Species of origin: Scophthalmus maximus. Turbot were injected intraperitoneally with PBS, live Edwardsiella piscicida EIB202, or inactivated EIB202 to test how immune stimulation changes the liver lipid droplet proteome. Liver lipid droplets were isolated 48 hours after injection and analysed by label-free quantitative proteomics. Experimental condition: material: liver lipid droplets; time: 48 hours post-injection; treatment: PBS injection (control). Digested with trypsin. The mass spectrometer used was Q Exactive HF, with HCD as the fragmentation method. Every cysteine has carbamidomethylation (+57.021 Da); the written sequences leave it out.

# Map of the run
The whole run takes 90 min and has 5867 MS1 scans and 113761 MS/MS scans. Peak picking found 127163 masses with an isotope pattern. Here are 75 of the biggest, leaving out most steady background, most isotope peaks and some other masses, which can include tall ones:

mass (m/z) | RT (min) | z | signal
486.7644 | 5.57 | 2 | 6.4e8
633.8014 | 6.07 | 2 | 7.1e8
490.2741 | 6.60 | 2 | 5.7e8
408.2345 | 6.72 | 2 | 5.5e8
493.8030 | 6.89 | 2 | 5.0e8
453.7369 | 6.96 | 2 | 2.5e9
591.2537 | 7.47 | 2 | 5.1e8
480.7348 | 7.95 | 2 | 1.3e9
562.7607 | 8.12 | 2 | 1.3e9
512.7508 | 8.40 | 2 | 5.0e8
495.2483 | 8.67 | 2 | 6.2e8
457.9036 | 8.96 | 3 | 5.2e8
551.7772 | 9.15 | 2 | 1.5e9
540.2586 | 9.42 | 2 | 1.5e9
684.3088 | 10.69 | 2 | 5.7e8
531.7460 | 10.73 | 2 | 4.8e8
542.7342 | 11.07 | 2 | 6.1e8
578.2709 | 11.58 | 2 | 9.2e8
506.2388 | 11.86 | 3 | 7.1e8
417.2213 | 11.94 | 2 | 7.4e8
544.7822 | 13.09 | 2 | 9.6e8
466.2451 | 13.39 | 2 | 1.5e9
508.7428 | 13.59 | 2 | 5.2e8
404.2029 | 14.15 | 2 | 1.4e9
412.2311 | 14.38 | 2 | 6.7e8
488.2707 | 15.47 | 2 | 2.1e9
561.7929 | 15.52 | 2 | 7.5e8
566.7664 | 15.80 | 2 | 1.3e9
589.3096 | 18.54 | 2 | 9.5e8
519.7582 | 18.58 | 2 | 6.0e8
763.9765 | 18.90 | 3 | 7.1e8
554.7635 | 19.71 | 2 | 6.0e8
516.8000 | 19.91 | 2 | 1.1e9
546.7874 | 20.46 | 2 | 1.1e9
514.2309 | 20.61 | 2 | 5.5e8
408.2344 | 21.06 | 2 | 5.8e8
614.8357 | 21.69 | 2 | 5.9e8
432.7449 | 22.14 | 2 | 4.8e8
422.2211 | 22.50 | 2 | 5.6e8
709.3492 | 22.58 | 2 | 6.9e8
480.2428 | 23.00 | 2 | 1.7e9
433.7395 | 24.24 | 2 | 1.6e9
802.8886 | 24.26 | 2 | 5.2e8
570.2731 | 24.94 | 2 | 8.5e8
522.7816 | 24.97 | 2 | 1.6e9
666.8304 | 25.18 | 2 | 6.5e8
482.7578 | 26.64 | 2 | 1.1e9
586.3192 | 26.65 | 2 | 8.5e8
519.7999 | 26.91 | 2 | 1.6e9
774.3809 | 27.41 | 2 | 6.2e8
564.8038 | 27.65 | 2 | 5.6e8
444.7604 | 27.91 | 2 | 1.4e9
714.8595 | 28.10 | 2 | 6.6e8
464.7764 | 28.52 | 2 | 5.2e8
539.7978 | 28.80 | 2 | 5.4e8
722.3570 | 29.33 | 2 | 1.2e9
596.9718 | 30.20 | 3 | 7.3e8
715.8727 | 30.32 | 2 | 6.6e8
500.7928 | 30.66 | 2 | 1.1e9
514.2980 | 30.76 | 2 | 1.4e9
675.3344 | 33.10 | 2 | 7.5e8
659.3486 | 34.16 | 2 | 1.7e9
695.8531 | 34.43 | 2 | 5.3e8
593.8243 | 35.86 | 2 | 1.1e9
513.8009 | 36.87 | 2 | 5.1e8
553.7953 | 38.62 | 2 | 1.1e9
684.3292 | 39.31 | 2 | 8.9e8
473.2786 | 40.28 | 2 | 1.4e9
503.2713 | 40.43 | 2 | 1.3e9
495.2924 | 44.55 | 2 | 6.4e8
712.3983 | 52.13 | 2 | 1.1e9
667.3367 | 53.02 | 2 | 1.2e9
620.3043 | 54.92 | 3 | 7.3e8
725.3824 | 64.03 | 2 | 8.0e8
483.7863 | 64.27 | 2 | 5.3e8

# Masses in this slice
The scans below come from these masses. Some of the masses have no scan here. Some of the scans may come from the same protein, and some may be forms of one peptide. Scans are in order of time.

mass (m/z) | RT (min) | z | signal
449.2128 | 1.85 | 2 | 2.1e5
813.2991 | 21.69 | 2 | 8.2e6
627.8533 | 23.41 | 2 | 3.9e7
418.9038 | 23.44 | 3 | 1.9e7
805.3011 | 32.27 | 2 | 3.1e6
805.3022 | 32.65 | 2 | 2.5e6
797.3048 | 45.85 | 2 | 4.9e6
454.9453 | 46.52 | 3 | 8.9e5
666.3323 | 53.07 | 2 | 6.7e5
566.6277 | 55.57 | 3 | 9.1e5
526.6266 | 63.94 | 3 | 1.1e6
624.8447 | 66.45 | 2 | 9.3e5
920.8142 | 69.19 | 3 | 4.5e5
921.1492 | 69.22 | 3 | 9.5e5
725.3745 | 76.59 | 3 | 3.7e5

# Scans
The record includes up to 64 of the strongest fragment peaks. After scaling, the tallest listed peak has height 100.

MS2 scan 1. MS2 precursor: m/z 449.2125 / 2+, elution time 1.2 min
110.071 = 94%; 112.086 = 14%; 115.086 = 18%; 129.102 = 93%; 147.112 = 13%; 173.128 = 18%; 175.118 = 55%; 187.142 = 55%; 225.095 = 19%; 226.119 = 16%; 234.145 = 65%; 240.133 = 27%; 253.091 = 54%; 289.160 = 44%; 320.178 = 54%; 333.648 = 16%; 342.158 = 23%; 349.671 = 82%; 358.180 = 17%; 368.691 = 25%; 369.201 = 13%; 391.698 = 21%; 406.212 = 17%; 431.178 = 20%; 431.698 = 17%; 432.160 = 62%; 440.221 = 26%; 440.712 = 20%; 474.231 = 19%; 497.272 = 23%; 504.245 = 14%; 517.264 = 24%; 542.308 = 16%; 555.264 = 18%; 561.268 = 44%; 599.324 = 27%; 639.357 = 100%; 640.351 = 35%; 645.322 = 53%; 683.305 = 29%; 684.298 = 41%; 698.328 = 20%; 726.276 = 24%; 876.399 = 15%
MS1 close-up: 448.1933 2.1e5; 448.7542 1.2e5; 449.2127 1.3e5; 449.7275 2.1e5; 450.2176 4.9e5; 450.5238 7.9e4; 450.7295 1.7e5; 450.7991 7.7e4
Call: DHQLDNR
Estimated confidence: moderate, 80%
Source protein: alpha-1,2-Mannosidase (edem2, A0A8D3AZD2), if the peptide is right
Fragment matches: Imm-H (110.071); y1+ (175.118); b2+ (253.091); y5+ (645.322); y2+ (289.160); y4+ (517.264); y6++ (391.698); a2+ (225.095); Imm-R-NH3 (112.086)

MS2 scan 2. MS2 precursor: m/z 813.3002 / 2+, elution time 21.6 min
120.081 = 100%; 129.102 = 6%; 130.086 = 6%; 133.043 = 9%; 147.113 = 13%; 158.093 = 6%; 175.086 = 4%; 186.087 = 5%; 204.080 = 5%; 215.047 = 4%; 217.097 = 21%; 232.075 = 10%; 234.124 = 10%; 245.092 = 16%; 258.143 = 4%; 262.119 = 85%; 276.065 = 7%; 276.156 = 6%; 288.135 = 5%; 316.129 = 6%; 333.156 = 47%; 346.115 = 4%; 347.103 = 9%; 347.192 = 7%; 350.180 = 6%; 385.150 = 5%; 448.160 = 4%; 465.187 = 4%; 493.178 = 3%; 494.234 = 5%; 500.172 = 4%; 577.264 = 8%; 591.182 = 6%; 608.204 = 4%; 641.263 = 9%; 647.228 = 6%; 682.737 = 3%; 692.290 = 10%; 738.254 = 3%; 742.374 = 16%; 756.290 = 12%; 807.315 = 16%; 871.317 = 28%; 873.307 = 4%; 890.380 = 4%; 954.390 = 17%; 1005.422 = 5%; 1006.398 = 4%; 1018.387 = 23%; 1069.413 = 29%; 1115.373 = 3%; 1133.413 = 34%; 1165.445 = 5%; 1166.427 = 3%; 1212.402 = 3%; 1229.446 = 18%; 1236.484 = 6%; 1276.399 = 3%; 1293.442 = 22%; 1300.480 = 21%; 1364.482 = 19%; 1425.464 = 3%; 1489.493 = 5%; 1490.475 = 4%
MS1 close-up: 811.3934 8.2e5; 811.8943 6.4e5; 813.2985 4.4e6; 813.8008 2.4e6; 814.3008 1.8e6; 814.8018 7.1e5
Call: FNACDFDDM[Oxidation]M[Oxidation]AEK
Estimated confidence: very strong, 99%
Source protein: Uncharacterized protein (F2P81_011893, A0A6A4T004)
Fragment matches: Imm-F (120.081); b2+ (262.119); b3+ (333.156); y9+ (1133.413); y9-CH4SO+ (1069.413); y7+ (871.317); y8+ (1018.387); y10+ (1293.442); y11-CH4SO+ (1300.480); y11+ (1364.482); y10-CH4SO+ (1229.446); y8-CH4SO+ (954.390); b2-NH3+ (245.092); y7-CH4SO+ (807.315); y1+ (147.113); y6+ (756.290); a2+ (234.124); AC internal (232.075); y6-CH4SO+ (692.290); y5+ (641.263); ACD internal (347.103); Imm-C(cam) (133.043); y5-CH4SO+ (577.264); CD internal (276.065); y3+ (347.192); NA-CO internal (158.093); y10++ (647.228); b3-NH3+ (316.129); y2+ (276.156); b5-NH3+ (591.182); y1-H2O+ (129.102); y1-NH3+ (130.086); NA internal (186.087); AC-CO internal (204.080); NAC internal (346.115); y2-H2O+ (258.143); y11++ (682.737); b6-NH3+ (738.254)

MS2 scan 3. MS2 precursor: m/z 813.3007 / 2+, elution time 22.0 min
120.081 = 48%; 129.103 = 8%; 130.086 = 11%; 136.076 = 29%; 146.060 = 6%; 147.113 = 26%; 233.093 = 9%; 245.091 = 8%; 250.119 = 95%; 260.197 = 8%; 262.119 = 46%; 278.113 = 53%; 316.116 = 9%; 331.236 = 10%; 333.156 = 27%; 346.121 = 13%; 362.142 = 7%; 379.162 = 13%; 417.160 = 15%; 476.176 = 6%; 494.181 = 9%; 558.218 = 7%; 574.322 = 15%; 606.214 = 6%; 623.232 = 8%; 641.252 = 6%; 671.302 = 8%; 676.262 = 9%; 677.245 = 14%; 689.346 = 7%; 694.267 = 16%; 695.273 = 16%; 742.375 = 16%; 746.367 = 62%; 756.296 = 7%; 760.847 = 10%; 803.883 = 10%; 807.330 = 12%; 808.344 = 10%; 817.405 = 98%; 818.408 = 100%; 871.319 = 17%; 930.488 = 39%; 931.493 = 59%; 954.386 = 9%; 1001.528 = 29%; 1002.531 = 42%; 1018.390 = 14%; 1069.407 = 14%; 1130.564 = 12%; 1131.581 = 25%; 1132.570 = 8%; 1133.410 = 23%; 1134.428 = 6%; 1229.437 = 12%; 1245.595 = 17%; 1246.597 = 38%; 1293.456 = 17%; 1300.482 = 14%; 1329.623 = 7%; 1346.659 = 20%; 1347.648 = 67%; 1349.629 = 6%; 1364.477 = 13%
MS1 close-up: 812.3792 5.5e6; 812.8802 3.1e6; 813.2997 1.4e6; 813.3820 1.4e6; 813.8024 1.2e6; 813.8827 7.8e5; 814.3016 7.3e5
The same precursor as scan 2 and at about the same time. Recurring here: that scan's y1+, y5+, y6+, y7+, y8+, y9+, y10+ and y11+.
Call: FNACDFDDM[Oxidation]M[Oxidation]AEK
Estimated confidence: very strong, 99%
Source protein: Uncharacterized protein (F2P81_011893, A0A6A4T004)
Fragment matches: Imm-F (120.081); b2+ (262.119); b3+ (333.156); y1+ (147.113); y9+ (1133.410); y7+ (871.319); y10+ (1293.456); y8+ (1018.390); y11-CH4SO+ (1300.482); y11+ (1364.477); y1-NH3+ (130.086); y8-CH4SO+ (954.386); b2-NH3+ (245.091); y1-H2O+ (129.103); y6+ (756.296); y5+ (641.252)

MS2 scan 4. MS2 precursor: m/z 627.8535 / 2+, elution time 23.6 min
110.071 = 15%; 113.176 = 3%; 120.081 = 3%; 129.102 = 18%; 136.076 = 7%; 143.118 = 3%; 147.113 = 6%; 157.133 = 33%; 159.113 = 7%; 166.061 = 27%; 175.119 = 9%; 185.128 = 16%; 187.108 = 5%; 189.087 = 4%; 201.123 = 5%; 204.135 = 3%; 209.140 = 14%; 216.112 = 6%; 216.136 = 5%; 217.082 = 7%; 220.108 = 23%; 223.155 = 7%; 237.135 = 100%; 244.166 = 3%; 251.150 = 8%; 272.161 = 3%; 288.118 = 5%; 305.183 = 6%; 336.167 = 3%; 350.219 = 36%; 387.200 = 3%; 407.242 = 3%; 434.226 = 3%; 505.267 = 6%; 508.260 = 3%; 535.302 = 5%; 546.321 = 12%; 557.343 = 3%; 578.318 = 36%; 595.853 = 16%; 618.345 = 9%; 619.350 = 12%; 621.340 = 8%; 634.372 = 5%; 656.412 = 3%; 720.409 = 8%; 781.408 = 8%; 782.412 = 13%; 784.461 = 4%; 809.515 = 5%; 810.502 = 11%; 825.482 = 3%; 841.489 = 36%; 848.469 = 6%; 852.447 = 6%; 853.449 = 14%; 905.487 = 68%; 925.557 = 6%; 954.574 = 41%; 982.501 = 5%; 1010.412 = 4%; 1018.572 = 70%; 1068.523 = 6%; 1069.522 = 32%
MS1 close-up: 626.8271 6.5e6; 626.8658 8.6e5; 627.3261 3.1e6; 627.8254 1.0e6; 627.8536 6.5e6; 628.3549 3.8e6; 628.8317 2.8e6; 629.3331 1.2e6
Call: VHIGQVIM[Oxidation]SVR
Estimated confidence: very strong, 99%
Source protein: Uncharacterized protein (F2P81_011893, A0A6A4T004)
Fragment matches: b2+ (237.135); y9+ (1018.572); y8+ (905.487); y9-CH4SO+ (954.574); y8-CH4SO+ (841.489); b3+ (350.219); y10++ (578.318); prec-CH4SO++ (595.853); Imm-H (110.071); a2+ (209.140); y10-CH4SO++ (546.321); y1+ (175.119); HI internal (251.150); y5+ (621.340); y6+ (720.409); SV-CO internal (159.113); HI-CO internal (223.155); y7+ (848.469); b5+ (535.302); SV internal (187.108); b6+ (634.372); b4+ (407.242); y4+ (508.260); y6-CH4SO+ (656.412); y5-CH4SO+ (557.343)

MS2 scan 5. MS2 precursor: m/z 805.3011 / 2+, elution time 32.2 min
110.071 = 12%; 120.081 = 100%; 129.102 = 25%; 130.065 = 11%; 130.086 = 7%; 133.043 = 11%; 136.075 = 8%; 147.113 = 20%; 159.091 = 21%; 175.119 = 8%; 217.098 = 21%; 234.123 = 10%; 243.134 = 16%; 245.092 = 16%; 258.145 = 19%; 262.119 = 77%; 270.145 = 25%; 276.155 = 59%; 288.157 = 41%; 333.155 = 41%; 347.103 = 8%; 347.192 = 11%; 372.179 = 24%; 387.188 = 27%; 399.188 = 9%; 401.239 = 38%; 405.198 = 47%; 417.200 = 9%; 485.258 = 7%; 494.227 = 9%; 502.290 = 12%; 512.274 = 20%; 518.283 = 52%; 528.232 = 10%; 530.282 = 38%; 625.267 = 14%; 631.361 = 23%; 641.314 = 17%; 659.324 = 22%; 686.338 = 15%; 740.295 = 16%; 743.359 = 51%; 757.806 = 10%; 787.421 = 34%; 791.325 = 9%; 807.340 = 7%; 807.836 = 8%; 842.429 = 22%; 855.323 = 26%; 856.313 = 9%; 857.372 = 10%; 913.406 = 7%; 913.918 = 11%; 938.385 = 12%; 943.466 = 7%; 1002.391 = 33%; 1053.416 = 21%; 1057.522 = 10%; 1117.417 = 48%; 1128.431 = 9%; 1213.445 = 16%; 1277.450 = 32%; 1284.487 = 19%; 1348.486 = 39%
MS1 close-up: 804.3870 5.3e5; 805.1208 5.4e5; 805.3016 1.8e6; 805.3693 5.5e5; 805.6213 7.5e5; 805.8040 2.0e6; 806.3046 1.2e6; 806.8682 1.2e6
Compared with scan 2, the neutral mass is about 16.00 Da lighter. The peaks in common include scan 2's b2+, b3+, y1+, y2+ and y3+. Moved by the same mass: scan 2's y5+ to 625.267, y6+ to 740.295, y7+ to 855.323, y8+ to 1002.391, y9+ to 1117.417.
Call: FNACDFDDMM[Oxidation]AEK
Estimated confidence: strong, 90%
Other possibilities: FNACDFDDM[Oxidation]MAEK - very weak, 10%
Same sequence; the site is what is uncertain.
Source protein: Uncharacterized protein (F2P81_011893, A0A6A4T004)
Fragment matches for the first candidate: Imm-F (120.081); b2+ (262.119); y2+ (276.155); y9+ (1117.417); b3+ (333.155); y11+ (1348.486); y8+ (1002.391); y10+ (1277.450); y7+ (855.323); y1-H2O+ (129.102); y9-CH4SO+ (1053.416); y1+ (147.113); y2-H2O+ (258.145); y11-CH4SO+ (1284.487); y6+ (740.295); y10-CH4SO+ (1213.445); b2-NH3+ (245.092); y5+ (625.267); y3+ (347.192); Imm-C(cam) (133.043); a2+ (234.123); y7-CH4SO+ (791.325); y4+ (494.227); ACD internal (347.103); y1-NH3+ (130.086)

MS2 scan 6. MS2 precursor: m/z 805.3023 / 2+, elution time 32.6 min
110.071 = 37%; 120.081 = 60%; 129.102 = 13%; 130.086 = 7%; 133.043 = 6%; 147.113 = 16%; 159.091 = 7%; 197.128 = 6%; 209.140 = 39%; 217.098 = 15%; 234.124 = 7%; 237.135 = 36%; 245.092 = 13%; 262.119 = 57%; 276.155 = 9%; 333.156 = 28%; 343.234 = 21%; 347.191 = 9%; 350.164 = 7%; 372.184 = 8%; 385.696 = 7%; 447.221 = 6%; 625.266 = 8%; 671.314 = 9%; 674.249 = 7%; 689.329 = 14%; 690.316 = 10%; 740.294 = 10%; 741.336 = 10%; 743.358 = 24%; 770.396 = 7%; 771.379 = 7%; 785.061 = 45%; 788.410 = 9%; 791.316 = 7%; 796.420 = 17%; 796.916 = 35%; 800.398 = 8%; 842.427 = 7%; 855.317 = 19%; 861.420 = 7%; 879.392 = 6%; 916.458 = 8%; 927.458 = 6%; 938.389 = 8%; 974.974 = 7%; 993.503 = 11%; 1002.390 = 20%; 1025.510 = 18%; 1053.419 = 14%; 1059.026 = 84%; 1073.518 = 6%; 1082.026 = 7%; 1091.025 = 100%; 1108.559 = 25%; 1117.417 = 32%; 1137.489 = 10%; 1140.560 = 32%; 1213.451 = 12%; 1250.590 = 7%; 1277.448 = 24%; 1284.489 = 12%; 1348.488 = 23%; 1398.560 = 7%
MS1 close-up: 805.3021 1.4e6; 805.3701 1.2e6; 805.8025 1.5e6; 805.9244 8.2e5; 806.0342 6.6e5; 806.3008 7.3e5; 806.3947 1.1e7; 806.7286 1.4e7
The same precursor as scan 5 and at about the same time. Recurring here: scan 5's y3+, y5+, y6+, y7+, y8+, y9+, y10+ and y11+.
Call: FNACDFDDMM[Oxidation]AEK
Estimated confidence: weak, 60%
Other possibilities: FNACDFDDM[Oxidation]MAEK - weak, 40%
Same sequence; the site is what is uncertain.
Source protein: Uncharacterized protein (F2P81_011893, A0A6A4T004)
Fragment matches for the first candidate: Imm-F (120.081); b2+ (262.119); y9+ (1117.417); b3+ (333.156); y10+ (1277.448); y11+ (1348.488); y8+ (1002.390); y7+ (855.317); y1+ (147.113); y9-CH4SO+ (1053.419); b2-NH3+ (245.092); y1-H2O+ (129.102); y11-CH4SO+ (1284.489); y10-CH4SO+ (1213.451); y6+ (740.294); y2+ (276.155); y3+ (347.191); y5+ (625.266); y8-CH4SO+ (938.389); y1-NH3+ (130.086); a2+ (234.124); Imm-C(cam) (133.043)

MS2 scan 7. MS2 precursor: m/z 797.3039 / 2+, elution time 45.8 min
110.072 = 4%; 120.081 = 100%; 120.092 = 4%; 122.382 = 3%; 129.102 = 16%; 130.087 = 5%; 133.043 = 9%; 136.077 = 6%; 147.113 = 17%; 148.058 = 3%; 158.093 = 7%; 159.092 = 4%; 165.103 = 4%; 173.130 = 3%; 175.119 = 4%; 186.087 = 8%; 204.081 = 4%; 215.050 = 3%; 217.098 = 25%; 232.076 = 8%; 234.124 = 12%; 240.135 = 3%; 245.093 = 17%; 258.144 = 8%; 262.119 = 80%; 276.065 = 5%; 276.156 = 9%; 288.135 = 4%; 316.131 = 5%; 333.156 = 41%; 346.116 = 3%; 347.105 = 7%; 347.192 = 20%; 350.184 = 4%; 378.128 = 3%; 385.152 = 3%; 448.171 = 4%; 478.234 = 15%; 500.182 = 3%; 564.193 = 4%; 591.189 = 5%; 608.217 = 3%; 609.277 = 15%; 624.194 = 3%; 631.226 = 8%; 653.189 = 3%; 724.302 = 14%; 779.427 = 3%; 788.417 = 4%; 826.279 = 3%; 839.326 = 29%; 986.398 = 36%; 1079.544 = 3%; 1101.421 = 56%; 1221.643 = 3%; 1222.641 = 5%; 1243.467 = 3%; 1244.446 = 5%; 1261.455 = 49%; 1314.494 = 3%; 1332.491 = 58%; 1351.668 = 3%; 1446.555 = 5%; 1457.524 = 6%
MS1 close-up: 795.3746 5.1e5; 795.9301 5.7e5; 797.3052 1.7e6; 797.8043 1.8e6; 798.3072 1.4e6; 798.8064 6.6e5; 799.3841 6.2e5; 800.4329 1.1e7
Relative to scan 5, the neutral mass is about 15.99 Da lighter. Recurring here: scan 5's b2+, b3+, y1+, y2+ and y3+. Shifted by that mass: that scan's y4+ to 478.234, y5+ to 609.277, y6+ to 724.302, y7+ to 839.326, y8+ to 986.398.
Call: FNACDFDDMMAEK
Estimated confidence: very strong, 99%
Source protein: Uncharacterized protein (F2P81_011893, A0A6A4T004)
Fragment matches: Imm-F (120.081); b2+ (262.119); y11+ (1332.491); y9+ (1101.421); y10+ (1261.455); b3+ (333.156); y8+ (986.398); y7+ (839.326); y3+ (347.192); b2-NH3+ (245.093); y1+ (147.113); y1-H2O+ (129.102); y5+ (609.277); y4+ (478.234); y6+ (724.302); a2+ (234.124); y2+ (276.156); Imm-C(cam) (133.043); y10++ (631.226); y2-H2O+ (258.144); AC internal (232.076); NA internal (186.087); NA-CO internal (158.093); ACD internal (347.105); b3-NH3+ (316.131); y1-NH3+ (130.087); CD internal (276.065); b5-NH3+ (591.189); AC-CO internal (204.081); y11-H2O+ (1314.494); DFD internal (378.128); b5+ (608.217); NAC internal (346.116)

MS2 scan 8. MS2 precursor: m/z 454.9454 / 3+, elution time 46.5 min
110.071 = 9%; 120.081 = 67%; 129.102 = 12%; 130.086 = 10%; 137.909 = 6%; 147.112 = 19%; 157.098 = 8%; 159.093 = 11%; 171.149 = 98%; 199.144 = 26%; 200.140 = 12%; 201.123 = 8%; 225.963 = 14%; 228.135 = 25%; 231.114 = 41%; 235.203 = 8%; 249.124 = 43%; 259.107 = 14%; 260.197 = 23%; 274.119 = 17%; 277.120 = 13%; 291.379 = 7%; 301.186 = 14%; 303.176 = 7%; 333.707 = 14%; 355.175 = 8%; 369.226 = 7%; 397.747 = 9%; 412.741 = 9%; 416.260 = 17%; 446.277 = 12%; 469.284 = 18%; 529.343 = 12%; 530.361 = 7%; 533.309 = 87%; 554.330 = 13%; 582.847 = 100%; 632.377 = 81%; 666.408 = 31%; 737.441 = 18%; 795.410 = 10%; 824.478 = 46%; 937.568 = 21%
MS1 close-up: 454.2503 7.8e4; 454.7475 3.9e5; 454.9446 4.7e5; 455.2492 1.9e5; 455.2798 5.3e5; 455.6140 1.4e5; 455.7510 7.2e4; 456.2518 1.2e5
Call: VVGGLLSAHLLAGR
Estimated confidence: very strong, 99%
Source protein: alpha-1,2-Mannosidase (edem2, A0A8D3AZD2)
Fragment matches: y12++ (582.847); a2+ (171.149); y13++ (632.377); y8+ (824.478); y6+ (666.408); b2+ (199.144); GGL internal (228.135); y9+ (937.568); y9++ (469.284); y7+ (737.441); y4+ (416.260); y6++ (333.707); y11++ (554.330); VG-CO internal (129.102); y5+ (529.343); y8++ (412.741); Imm-H (110.071); LS internal (201.123); VG internal (157.098); y3+ (303.176); y7++ (369.226)

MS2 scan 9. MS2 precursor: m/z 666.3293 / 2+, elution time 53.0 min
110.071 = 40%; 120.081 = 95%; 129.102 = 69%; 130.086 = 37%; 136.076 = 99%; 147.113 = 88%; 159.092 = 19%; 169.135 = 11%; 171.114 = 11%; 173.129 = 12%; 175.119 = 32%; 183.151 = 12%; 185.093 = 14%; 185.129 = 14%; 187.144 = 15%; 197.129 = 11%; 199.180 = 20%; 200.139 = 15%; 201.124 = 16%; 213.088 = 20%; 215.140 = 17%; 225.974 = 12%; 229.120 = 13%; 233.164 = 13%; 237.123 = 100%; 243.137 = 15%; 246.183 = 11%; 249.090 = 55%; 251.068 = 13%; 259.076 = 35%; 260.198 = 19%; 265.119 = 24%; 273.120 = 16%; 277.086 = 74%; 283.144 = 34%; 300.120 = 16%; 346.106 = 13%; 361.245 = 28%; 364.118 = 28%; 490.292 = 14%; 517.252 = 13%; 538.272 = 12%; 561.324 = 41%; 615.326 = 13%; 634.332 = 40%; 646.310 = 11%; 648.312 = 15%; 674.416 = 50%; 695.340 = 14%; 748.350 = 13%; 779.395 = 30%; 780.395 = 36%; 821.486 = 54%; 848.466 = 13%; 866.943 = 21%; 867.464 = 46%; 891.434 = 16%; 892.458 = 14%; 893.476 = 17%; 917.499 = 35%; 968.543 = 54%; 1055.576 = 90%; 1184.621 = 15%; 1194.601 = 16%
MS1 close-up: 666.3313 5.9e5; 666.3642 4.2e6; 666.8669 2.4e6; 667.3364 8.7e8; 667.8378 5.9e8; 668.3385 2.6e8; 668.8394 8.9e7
Call: M[Oxidation]ESFFLAETIK
Estimated confidence: very strong, 99%
Source protein: alpha-1,2-Mannosidase (edem2, A0A8D3AZD2)
Fragment matches: Imm-F (120.081); y9+ (1055.576); y1+ (147.113); b2+ (277.086); y1-H2O+ (129.102); a2+ (249.090); y7+ (821.486); y8+ (968.543); y6+ (674.416); y5+ (561.324); prec-CH4SO++ (634.332); y1-NH3+ (130.086); b2-H2O+ (259.076); y3+ (361.245); b3+ (364.118); b2-CH4SO+ (213.088); y2+ (260.198); TI internal (215.140); b3-CH4SO+ (300.120); y10+ (1184.621); TI-CO internal (187.144); LA internal (185.129); y4+ (490.292); b3-H2O+ (346.106); TI-H2O internal (197.129)

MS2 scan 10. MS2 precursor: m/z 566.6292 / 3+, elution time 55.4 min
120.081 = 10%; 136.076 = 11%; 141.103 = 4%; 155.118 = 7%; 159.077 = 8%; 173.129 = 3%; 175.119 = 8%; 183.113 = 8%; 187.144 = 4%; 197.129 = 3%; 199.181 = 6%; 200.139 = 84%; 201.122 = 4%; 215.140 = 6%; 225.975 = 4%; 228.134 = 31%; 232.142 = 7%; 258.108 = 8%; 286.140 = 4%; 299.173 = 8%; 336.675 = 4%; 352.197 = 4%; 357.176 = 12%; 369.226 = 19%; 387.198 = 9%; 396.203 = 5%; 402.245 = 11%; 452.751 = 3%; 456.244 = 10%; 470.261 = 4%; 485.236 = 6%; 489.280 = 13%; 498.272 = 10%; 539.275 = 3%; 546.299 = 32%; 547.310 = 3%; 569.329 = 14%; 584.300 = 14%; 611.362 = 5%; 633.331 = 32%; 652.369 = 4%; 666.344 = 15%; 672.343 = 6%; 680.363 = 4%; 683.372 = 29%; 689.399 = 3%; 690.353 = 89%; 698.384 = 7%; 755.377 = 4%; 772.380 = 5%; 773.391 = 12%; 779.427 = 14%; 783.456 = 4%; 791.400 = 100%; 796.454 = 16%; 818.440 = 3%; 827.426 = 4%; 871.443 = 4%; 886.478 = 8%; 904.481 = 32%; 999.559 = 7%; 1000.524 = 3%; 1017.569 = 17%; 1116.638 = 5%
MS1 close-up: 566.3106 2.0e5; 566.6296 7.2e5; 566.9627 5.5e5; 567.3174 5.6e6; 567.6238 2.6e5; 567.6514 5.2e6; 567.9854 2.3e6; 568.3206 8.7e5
Call: TIHWSFVESLEPPR
Estimated confidence: strong, 90%
Source protein: Large ribosomal subunit protein mL45 (F2P81_009733, A0A6A4SW09)
Fragment matches: y3+ (369.226); Imm-F (120.081); y4+ (498.272); y1+ (175.119); y6+ (698.384); b2+ (215.140); b6+ (772.380); b3+ (352.197); a2+ (187.144); y7+ (827.426); b7+ (871.443); b2-H2O+ (197.129)
Probably mixed in: NIAGEVVLITGSGSGIGR (3+), giving b2+ (228.134); y2+ (232.142); b3+ (299.173); y4+ (402.245); b5+ (485.236); y5+ (489.280); y6+ (546.299); y7+ (633.331); b7+ (683.372); y8+ (690.353); y9+ (791.400); b8+ (796.454); y10+ (904.481); y11+ (1017.569); y12+ (1116.638)

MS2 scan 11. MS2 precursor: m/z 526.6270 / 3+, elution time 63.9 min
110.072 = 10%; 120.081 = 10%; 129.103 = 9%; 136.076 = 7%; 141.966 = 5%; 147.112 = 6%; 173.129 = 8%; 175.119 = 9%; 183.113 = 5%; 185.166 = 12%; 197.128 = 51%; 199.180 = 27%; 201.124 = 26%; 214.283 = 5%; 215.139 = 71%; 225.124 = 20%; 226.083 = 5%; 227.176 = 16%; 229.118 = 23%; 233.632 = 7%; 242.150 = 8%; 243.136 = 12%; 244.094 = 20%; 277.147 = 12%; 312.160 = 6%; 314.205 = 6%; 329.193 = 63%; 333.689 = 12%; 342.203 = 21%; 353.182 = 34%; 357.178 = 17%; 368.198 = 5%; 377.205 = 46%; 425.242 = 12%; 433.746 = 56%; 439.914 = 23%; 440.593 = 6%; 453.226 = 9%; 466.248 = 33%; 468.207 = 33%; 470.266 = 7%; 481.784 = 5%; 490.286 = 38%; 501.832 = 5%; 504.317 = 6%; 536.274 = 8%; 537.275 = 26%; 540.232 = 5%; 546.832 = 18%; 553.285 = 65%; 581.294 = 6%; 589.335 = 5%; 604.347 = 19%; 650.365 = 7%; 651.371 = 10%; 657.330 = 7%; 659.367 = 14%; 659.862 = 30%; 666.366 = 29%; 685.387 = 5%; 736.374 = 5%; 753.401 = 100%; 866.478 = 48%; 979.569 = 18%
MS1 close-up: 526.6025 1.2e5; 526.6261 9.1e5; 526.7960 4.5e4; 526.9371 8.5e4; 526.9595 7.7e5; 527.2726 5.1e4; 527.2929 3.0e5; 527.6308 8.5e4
Call: ELQDILLSLSHPGR
Estimated confidence: very strong, 99%
Source protein: alpha-1,2-Mannosidase (edem2, A0A8D3AZD2)
Fragment matches: y7+ (753.401); a2+ (215.139); y5+ (553.285); y3+ (329.193); y8++ (433.746); y8+ (866.478); y7++ (377.205); y9++ (490.286); b3-H2O+ (353.182); b4-H2O+ (468.207); y4+ (466.248); y12-NH3++ (659.862); y6+ (666.366); IL-CO internal (199.180); LS internal (201.124); DI internal (229.118); DIL internal (342.203); b2-H2O+ (225.124); QD internal (244.094); y11++ (604.347); y9+ (979.569); y10++ (546.832); LQD internal (357.178); IL internal (227.176); y12-H2O++ (659.367); b2+ (243.136); y6++ (333.689); y5++ (277.147); Imm-H (110.072); y1+ (175.119); LS-CO internal (173.129); LQ internal (242.150); y4++ (233.632); LLS internal (314.205); b5-H2O+ (581.294); y7-NH3+ (736.374); y9-NH3++ (481.784); y7-H2O++ (368.198); LS-H2O internal (183.113)

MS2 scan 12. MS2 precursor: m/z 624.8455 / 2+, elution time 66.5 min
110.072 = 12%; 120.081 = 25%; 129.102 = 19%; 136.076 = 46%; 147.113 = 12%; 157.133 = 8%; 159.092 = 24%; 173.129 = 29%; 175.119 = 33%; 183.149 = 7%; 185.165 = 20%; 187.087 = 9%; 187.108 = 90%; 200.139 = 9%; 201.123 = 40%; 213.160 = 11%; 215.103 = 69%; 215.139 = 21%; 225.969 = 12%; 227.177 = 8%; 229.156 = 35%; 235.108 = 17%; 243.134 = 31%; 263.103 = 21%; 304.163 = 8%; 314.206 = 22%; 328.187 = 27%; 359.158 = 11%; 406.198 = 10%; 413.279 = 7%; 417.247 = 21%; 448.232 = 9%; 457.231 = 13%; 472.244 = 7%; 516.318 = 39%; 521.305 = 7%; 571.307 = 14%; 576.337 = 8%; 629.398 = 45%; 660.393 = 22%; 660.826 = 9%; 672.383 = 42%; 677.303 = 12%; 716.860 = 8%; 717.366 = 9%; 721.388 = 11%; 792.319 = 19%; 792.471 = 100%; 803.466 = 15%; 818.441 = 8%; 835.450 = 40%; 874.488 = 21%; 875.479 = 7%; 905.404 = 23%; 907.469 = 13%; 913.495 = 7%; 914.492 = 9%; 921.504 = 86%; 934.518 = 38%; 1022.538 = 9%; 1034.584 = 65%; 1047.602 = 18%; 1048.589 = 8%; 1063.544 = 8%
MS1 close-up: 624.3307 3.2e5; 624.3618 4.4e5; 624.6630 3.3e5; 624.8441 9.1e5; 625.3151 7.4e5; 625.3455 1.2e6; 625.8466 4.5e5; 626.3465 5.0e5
Call: DVLEYLVIER
Estimated confidence: very strong, 99%
Source protein: Large ribosomal subunit protein mL45 (F2P81_009733, A0A6A4SW09)
Fragment matches: y6+ (792.471); a2+ (187.108); y7+ (921.504); b2+ (215.103); y8+ (1034.584); Imm-Y (136.076); y5+ (629.398); y4+ (516.318); y1+ (175.119); LE internal (243.134); b3+ (328.187); LE-CO internal (215.139); y3+ (417.247); VL-CO internal (185.165); b4+ (457.231); VL internal (213.160); LEY internal (406.198); y2+ (304.163)
Probably mixed in: TQEIVLADVIDNDSWR (3+), giving b3+ (359.158); y3+ (448.232); b4+ (472.244); b5+ (571.307); y5+ (677.303)

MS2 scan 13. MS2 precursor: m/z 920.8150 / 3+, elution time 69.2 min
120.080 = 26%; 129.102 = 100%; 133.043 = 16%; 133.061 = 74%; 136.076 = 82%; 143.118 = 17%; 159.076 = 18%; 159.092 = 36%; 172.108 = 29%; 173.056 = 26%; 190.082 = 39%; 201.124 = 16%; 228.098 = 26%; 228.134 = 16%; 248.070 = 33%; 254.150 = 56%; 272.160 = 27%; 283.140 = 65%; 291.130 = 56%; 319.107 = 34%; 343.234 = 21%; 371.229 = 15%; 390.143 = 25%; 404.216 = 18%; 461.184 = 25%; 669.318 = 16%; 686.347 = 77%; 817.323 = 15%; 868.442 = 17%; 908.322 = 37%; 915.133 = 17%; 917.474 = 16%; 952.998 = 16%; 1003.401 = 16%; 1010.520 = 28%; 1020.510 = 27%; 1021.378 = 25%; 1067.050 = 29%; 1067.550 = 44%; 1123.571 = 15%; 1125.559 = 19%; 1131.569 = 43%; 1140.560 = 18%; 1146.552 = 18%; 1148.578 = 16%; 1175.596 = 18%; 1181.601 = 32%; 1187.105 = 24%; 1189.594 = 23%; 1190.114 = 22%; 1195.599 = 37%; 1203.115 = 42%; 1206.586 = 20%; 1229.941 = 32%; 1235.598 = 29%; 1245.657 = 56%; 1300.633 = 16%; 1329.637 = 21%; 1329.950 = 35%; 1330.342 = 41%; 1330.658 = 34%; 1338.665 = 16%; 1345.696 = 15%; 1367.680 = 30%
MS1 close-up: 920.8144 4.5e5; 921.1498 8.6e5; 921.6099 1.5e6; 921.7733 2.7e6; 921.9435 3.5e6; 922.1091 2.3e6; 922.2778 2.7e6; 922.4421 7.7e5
Call: LSAVQELDAVNFEVPKPEAVQWYK
Estimated confidence: strong, 90%
Source protein: Large ribosomal subunit protein mL45 (F2P81_009733, A0A6A4SW09)
Fragment matches: y1-H2O+ (129.102); Imm-Y (136.076); b3-H2O+ (254.150); y10+ (1245.657); y18++ 13C (1067.550); y19++ (1131.569); y20++ (1195.599); Imm-W (159.092); y18++ (1067.050); y17++ (1010.520); b3+ (272.160); y8+ (1020.510); Imm-F (120.080); a4+ (343.234); prec-NH3+++ (915.133); b2+ (201.124); y15++ (917.474); y16++ (952.998); b11-NH3+ (1123.571); b4+ (371.229)

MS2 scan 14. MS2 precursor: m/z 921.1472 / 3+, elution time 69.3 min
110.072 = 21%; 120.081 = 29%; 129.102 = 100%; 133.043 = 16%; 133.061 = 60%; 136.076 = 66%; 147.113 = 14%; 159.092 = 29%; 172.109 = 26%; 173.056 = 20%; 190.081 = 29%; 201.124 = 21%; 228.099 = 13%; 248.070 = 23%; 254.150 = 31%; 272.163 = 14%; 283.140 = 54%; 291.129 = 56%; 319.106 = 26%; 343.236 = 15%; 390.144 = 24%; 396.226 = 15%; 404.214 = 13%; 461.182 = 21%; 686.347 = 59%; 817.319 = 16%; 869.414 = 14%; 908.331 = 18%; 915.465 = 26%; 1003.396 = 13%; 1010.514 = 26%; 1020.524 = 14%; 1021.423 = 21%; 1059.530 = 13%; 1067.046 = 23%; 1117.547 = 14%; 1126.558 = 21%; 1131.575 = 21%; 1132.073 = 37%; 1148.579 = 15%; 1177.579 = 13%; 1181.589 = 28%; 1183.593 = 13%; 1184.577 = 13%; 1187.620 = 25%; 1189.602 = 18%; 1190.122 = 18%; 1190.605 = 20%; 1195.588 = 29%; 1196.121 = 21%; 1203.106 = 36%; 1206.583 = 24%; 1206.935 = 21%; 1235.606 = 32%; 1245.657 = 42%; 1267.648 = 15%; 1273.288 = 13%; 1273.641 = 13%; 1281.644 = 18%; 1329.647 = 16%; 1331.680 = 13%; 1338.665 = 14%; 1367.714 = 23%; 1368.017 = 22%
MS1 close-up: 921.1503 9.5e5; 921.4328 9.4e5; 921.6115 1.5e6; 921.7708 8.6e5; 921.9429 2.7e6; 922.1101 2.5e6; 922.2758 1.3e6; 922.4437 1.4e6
Call: LSAVQELDAVNFEVPKPEAVQWYK isolated at M+1
Estimated confidence: strong, 90%
Source protein: Large ribosomal subunit protein mL45 (F2P81_009733, A0A6A4SW09)
Fragment matches: y1-H2O+ (129.102); Imm-Y (136.076); y10+ (1245.657); y19++ 13C (1132.073); b3-H2O+ (254.150); Imm-W (159.092); y20++ (1195.588); Imm-F (120.081); y17++ (1010.514); y18++ (1067.046); y19++ (1131.575); b2+ (201.124); y1+ (147.113); y8+ (1020.524); b3+ (272.163)

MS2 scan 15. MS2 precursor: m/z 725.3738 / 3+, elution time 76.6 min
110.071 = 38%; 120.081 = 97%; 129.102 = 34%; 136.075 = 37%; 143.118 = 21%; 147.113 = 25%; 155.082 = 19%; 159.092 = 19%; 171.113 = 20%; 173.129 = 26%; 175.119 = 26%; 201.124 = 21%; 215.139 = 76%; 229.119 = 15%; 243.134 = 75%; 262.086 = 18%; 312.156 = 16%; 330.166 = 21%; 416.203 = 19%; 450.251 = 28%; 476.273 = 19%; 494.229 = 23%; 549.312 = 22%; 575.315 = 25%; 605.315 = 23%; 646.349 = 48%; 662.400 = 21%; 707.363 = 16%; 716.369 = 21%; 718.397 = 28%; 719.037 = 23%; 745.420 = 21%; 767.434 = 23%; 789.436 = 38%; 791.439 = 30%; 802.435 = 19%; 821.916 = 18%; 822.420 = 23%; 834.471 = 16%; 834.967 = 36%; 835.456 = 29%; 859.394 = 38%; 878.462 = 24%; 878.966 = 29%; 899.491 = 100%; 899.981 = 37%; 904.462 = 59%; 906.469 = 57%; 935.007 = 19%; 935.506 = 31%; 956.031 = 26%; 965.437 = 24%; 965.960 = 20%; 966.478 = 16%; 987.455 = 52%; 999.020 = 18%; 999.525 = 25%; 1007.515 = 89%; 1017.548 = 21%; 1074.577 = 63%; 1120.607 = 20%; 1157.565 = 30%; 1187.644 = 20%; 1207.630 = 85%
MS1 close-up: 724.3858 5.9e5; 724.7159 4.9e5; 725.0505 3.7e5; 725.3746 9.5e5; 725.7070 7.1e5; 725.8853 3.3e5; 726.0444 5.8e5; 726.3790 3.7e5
Call: ATGDHTYLQLGLDALESIEK
Estimated confidence: very strong, 99%
Source protein: alpha-1,2-Mannosidase (edem2, A0A8D3AZD2)
Fragment matches: y10+ (1074.577); y8+ (904.462); b9+ (987.455); Imm-H (110.071); y7+ (789.436); b8+ (859.394); Imm-Y (136.075); y1-H2O+ (129.102); b11+ (1157.565); y6+ (718.397); y9-H2O+ (999.525); y1+ (147.113); y5+ (605.315); b9++ (494.229); LES internal (330.166); y9+ (1017.548); y11+ (1187.644); y4+ (476.273); b2-H2O+ (155.082); LES-H2O internal (312.156)

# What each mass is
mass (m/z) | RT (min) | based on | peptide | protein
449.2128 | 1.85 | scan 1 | DHQLDNR (uncertain) | edem2, if the peptide is right
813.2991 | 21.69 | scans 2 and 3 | FNACDFDDM[Oxidation]M[Oxidation]AEK | Uncharacterized protein (A0A6A4T004)
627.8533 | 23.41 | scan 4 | VHIGQVIM[Oxidation]SVR | Uncharacterized protein (A0A6A4T004)
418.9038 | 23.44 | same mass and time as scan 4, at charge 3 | VHIGQVIM[Oxidation]SVR | Uncharacterized protein (A0A6A4T004)
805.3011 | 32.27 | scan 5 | FNACDFDDMM[Oxidation]AEK (site uncertain) | Uncharacterized protein (A0A6A4T004)
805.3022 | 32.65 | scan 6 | FNACDFDDMM[Oxidation]AEK (site uncertain) | Uncharacterized protein (A0A6A4T004)
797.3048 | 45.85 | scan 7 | FNACDFDDMMAEK | Uncharacterized protein (A0A6A4T004)
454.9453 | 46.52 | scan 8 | VVGGLLSAHLLAGR | edem2
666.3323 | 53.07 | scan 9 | M[Oxidation]ESFFLAETIK | edem2
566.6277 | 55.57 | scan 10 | TIHWSFVESLEPPR | Large ribosomal subunit protein mL45 (A0A6A4SW09)
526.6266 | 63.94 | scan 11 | ELQDILLSLSHPGR | edem2
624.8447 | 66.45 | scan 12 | DVLEYLVIER | Large ribosomal subunit protein mL45 (A0A6A4SW09)
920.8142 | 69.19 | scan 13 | LSAVQELDAVNFEVPKPEAVQWYK | Large ribosomal subunit protein mL45 (A0A6A4SW09)
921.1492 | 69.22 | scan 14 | LSAVQELDAVNFEVPKPEAVQWYK isolated at M+1 | Large ribosomal subunit protein mL45 (A0A6A4SW09)
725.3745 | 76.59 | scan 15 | ATGDHTYLQLGLDALESIEK | edem2

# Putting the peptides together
- Scans 2, 3, 4, 5, 6 and 7: 2 peptides of Uncharacterized protein (F2P81_011893, A0A6A4T004). These scans cover residues 234-244 and 281-293 of its 320 residues.
- Scans 8, 9, 11 and 15: 4 peptides of alpha-1,2-Mannosidase (edem2, A0A8D3AZD2). These scans cover residues 170-183, 431-450, 473-483 and 548-561 of its 613 residues. Scan 1 may belong here too.
- Scans 10, 12, 13 and 14: 3 peptides of Large ribosomal subunit protein mL45 (F2P81_009733, A0A6A4SW09). These scans cover residues 185-198, 246-255 and 292-315 of its 315 residues.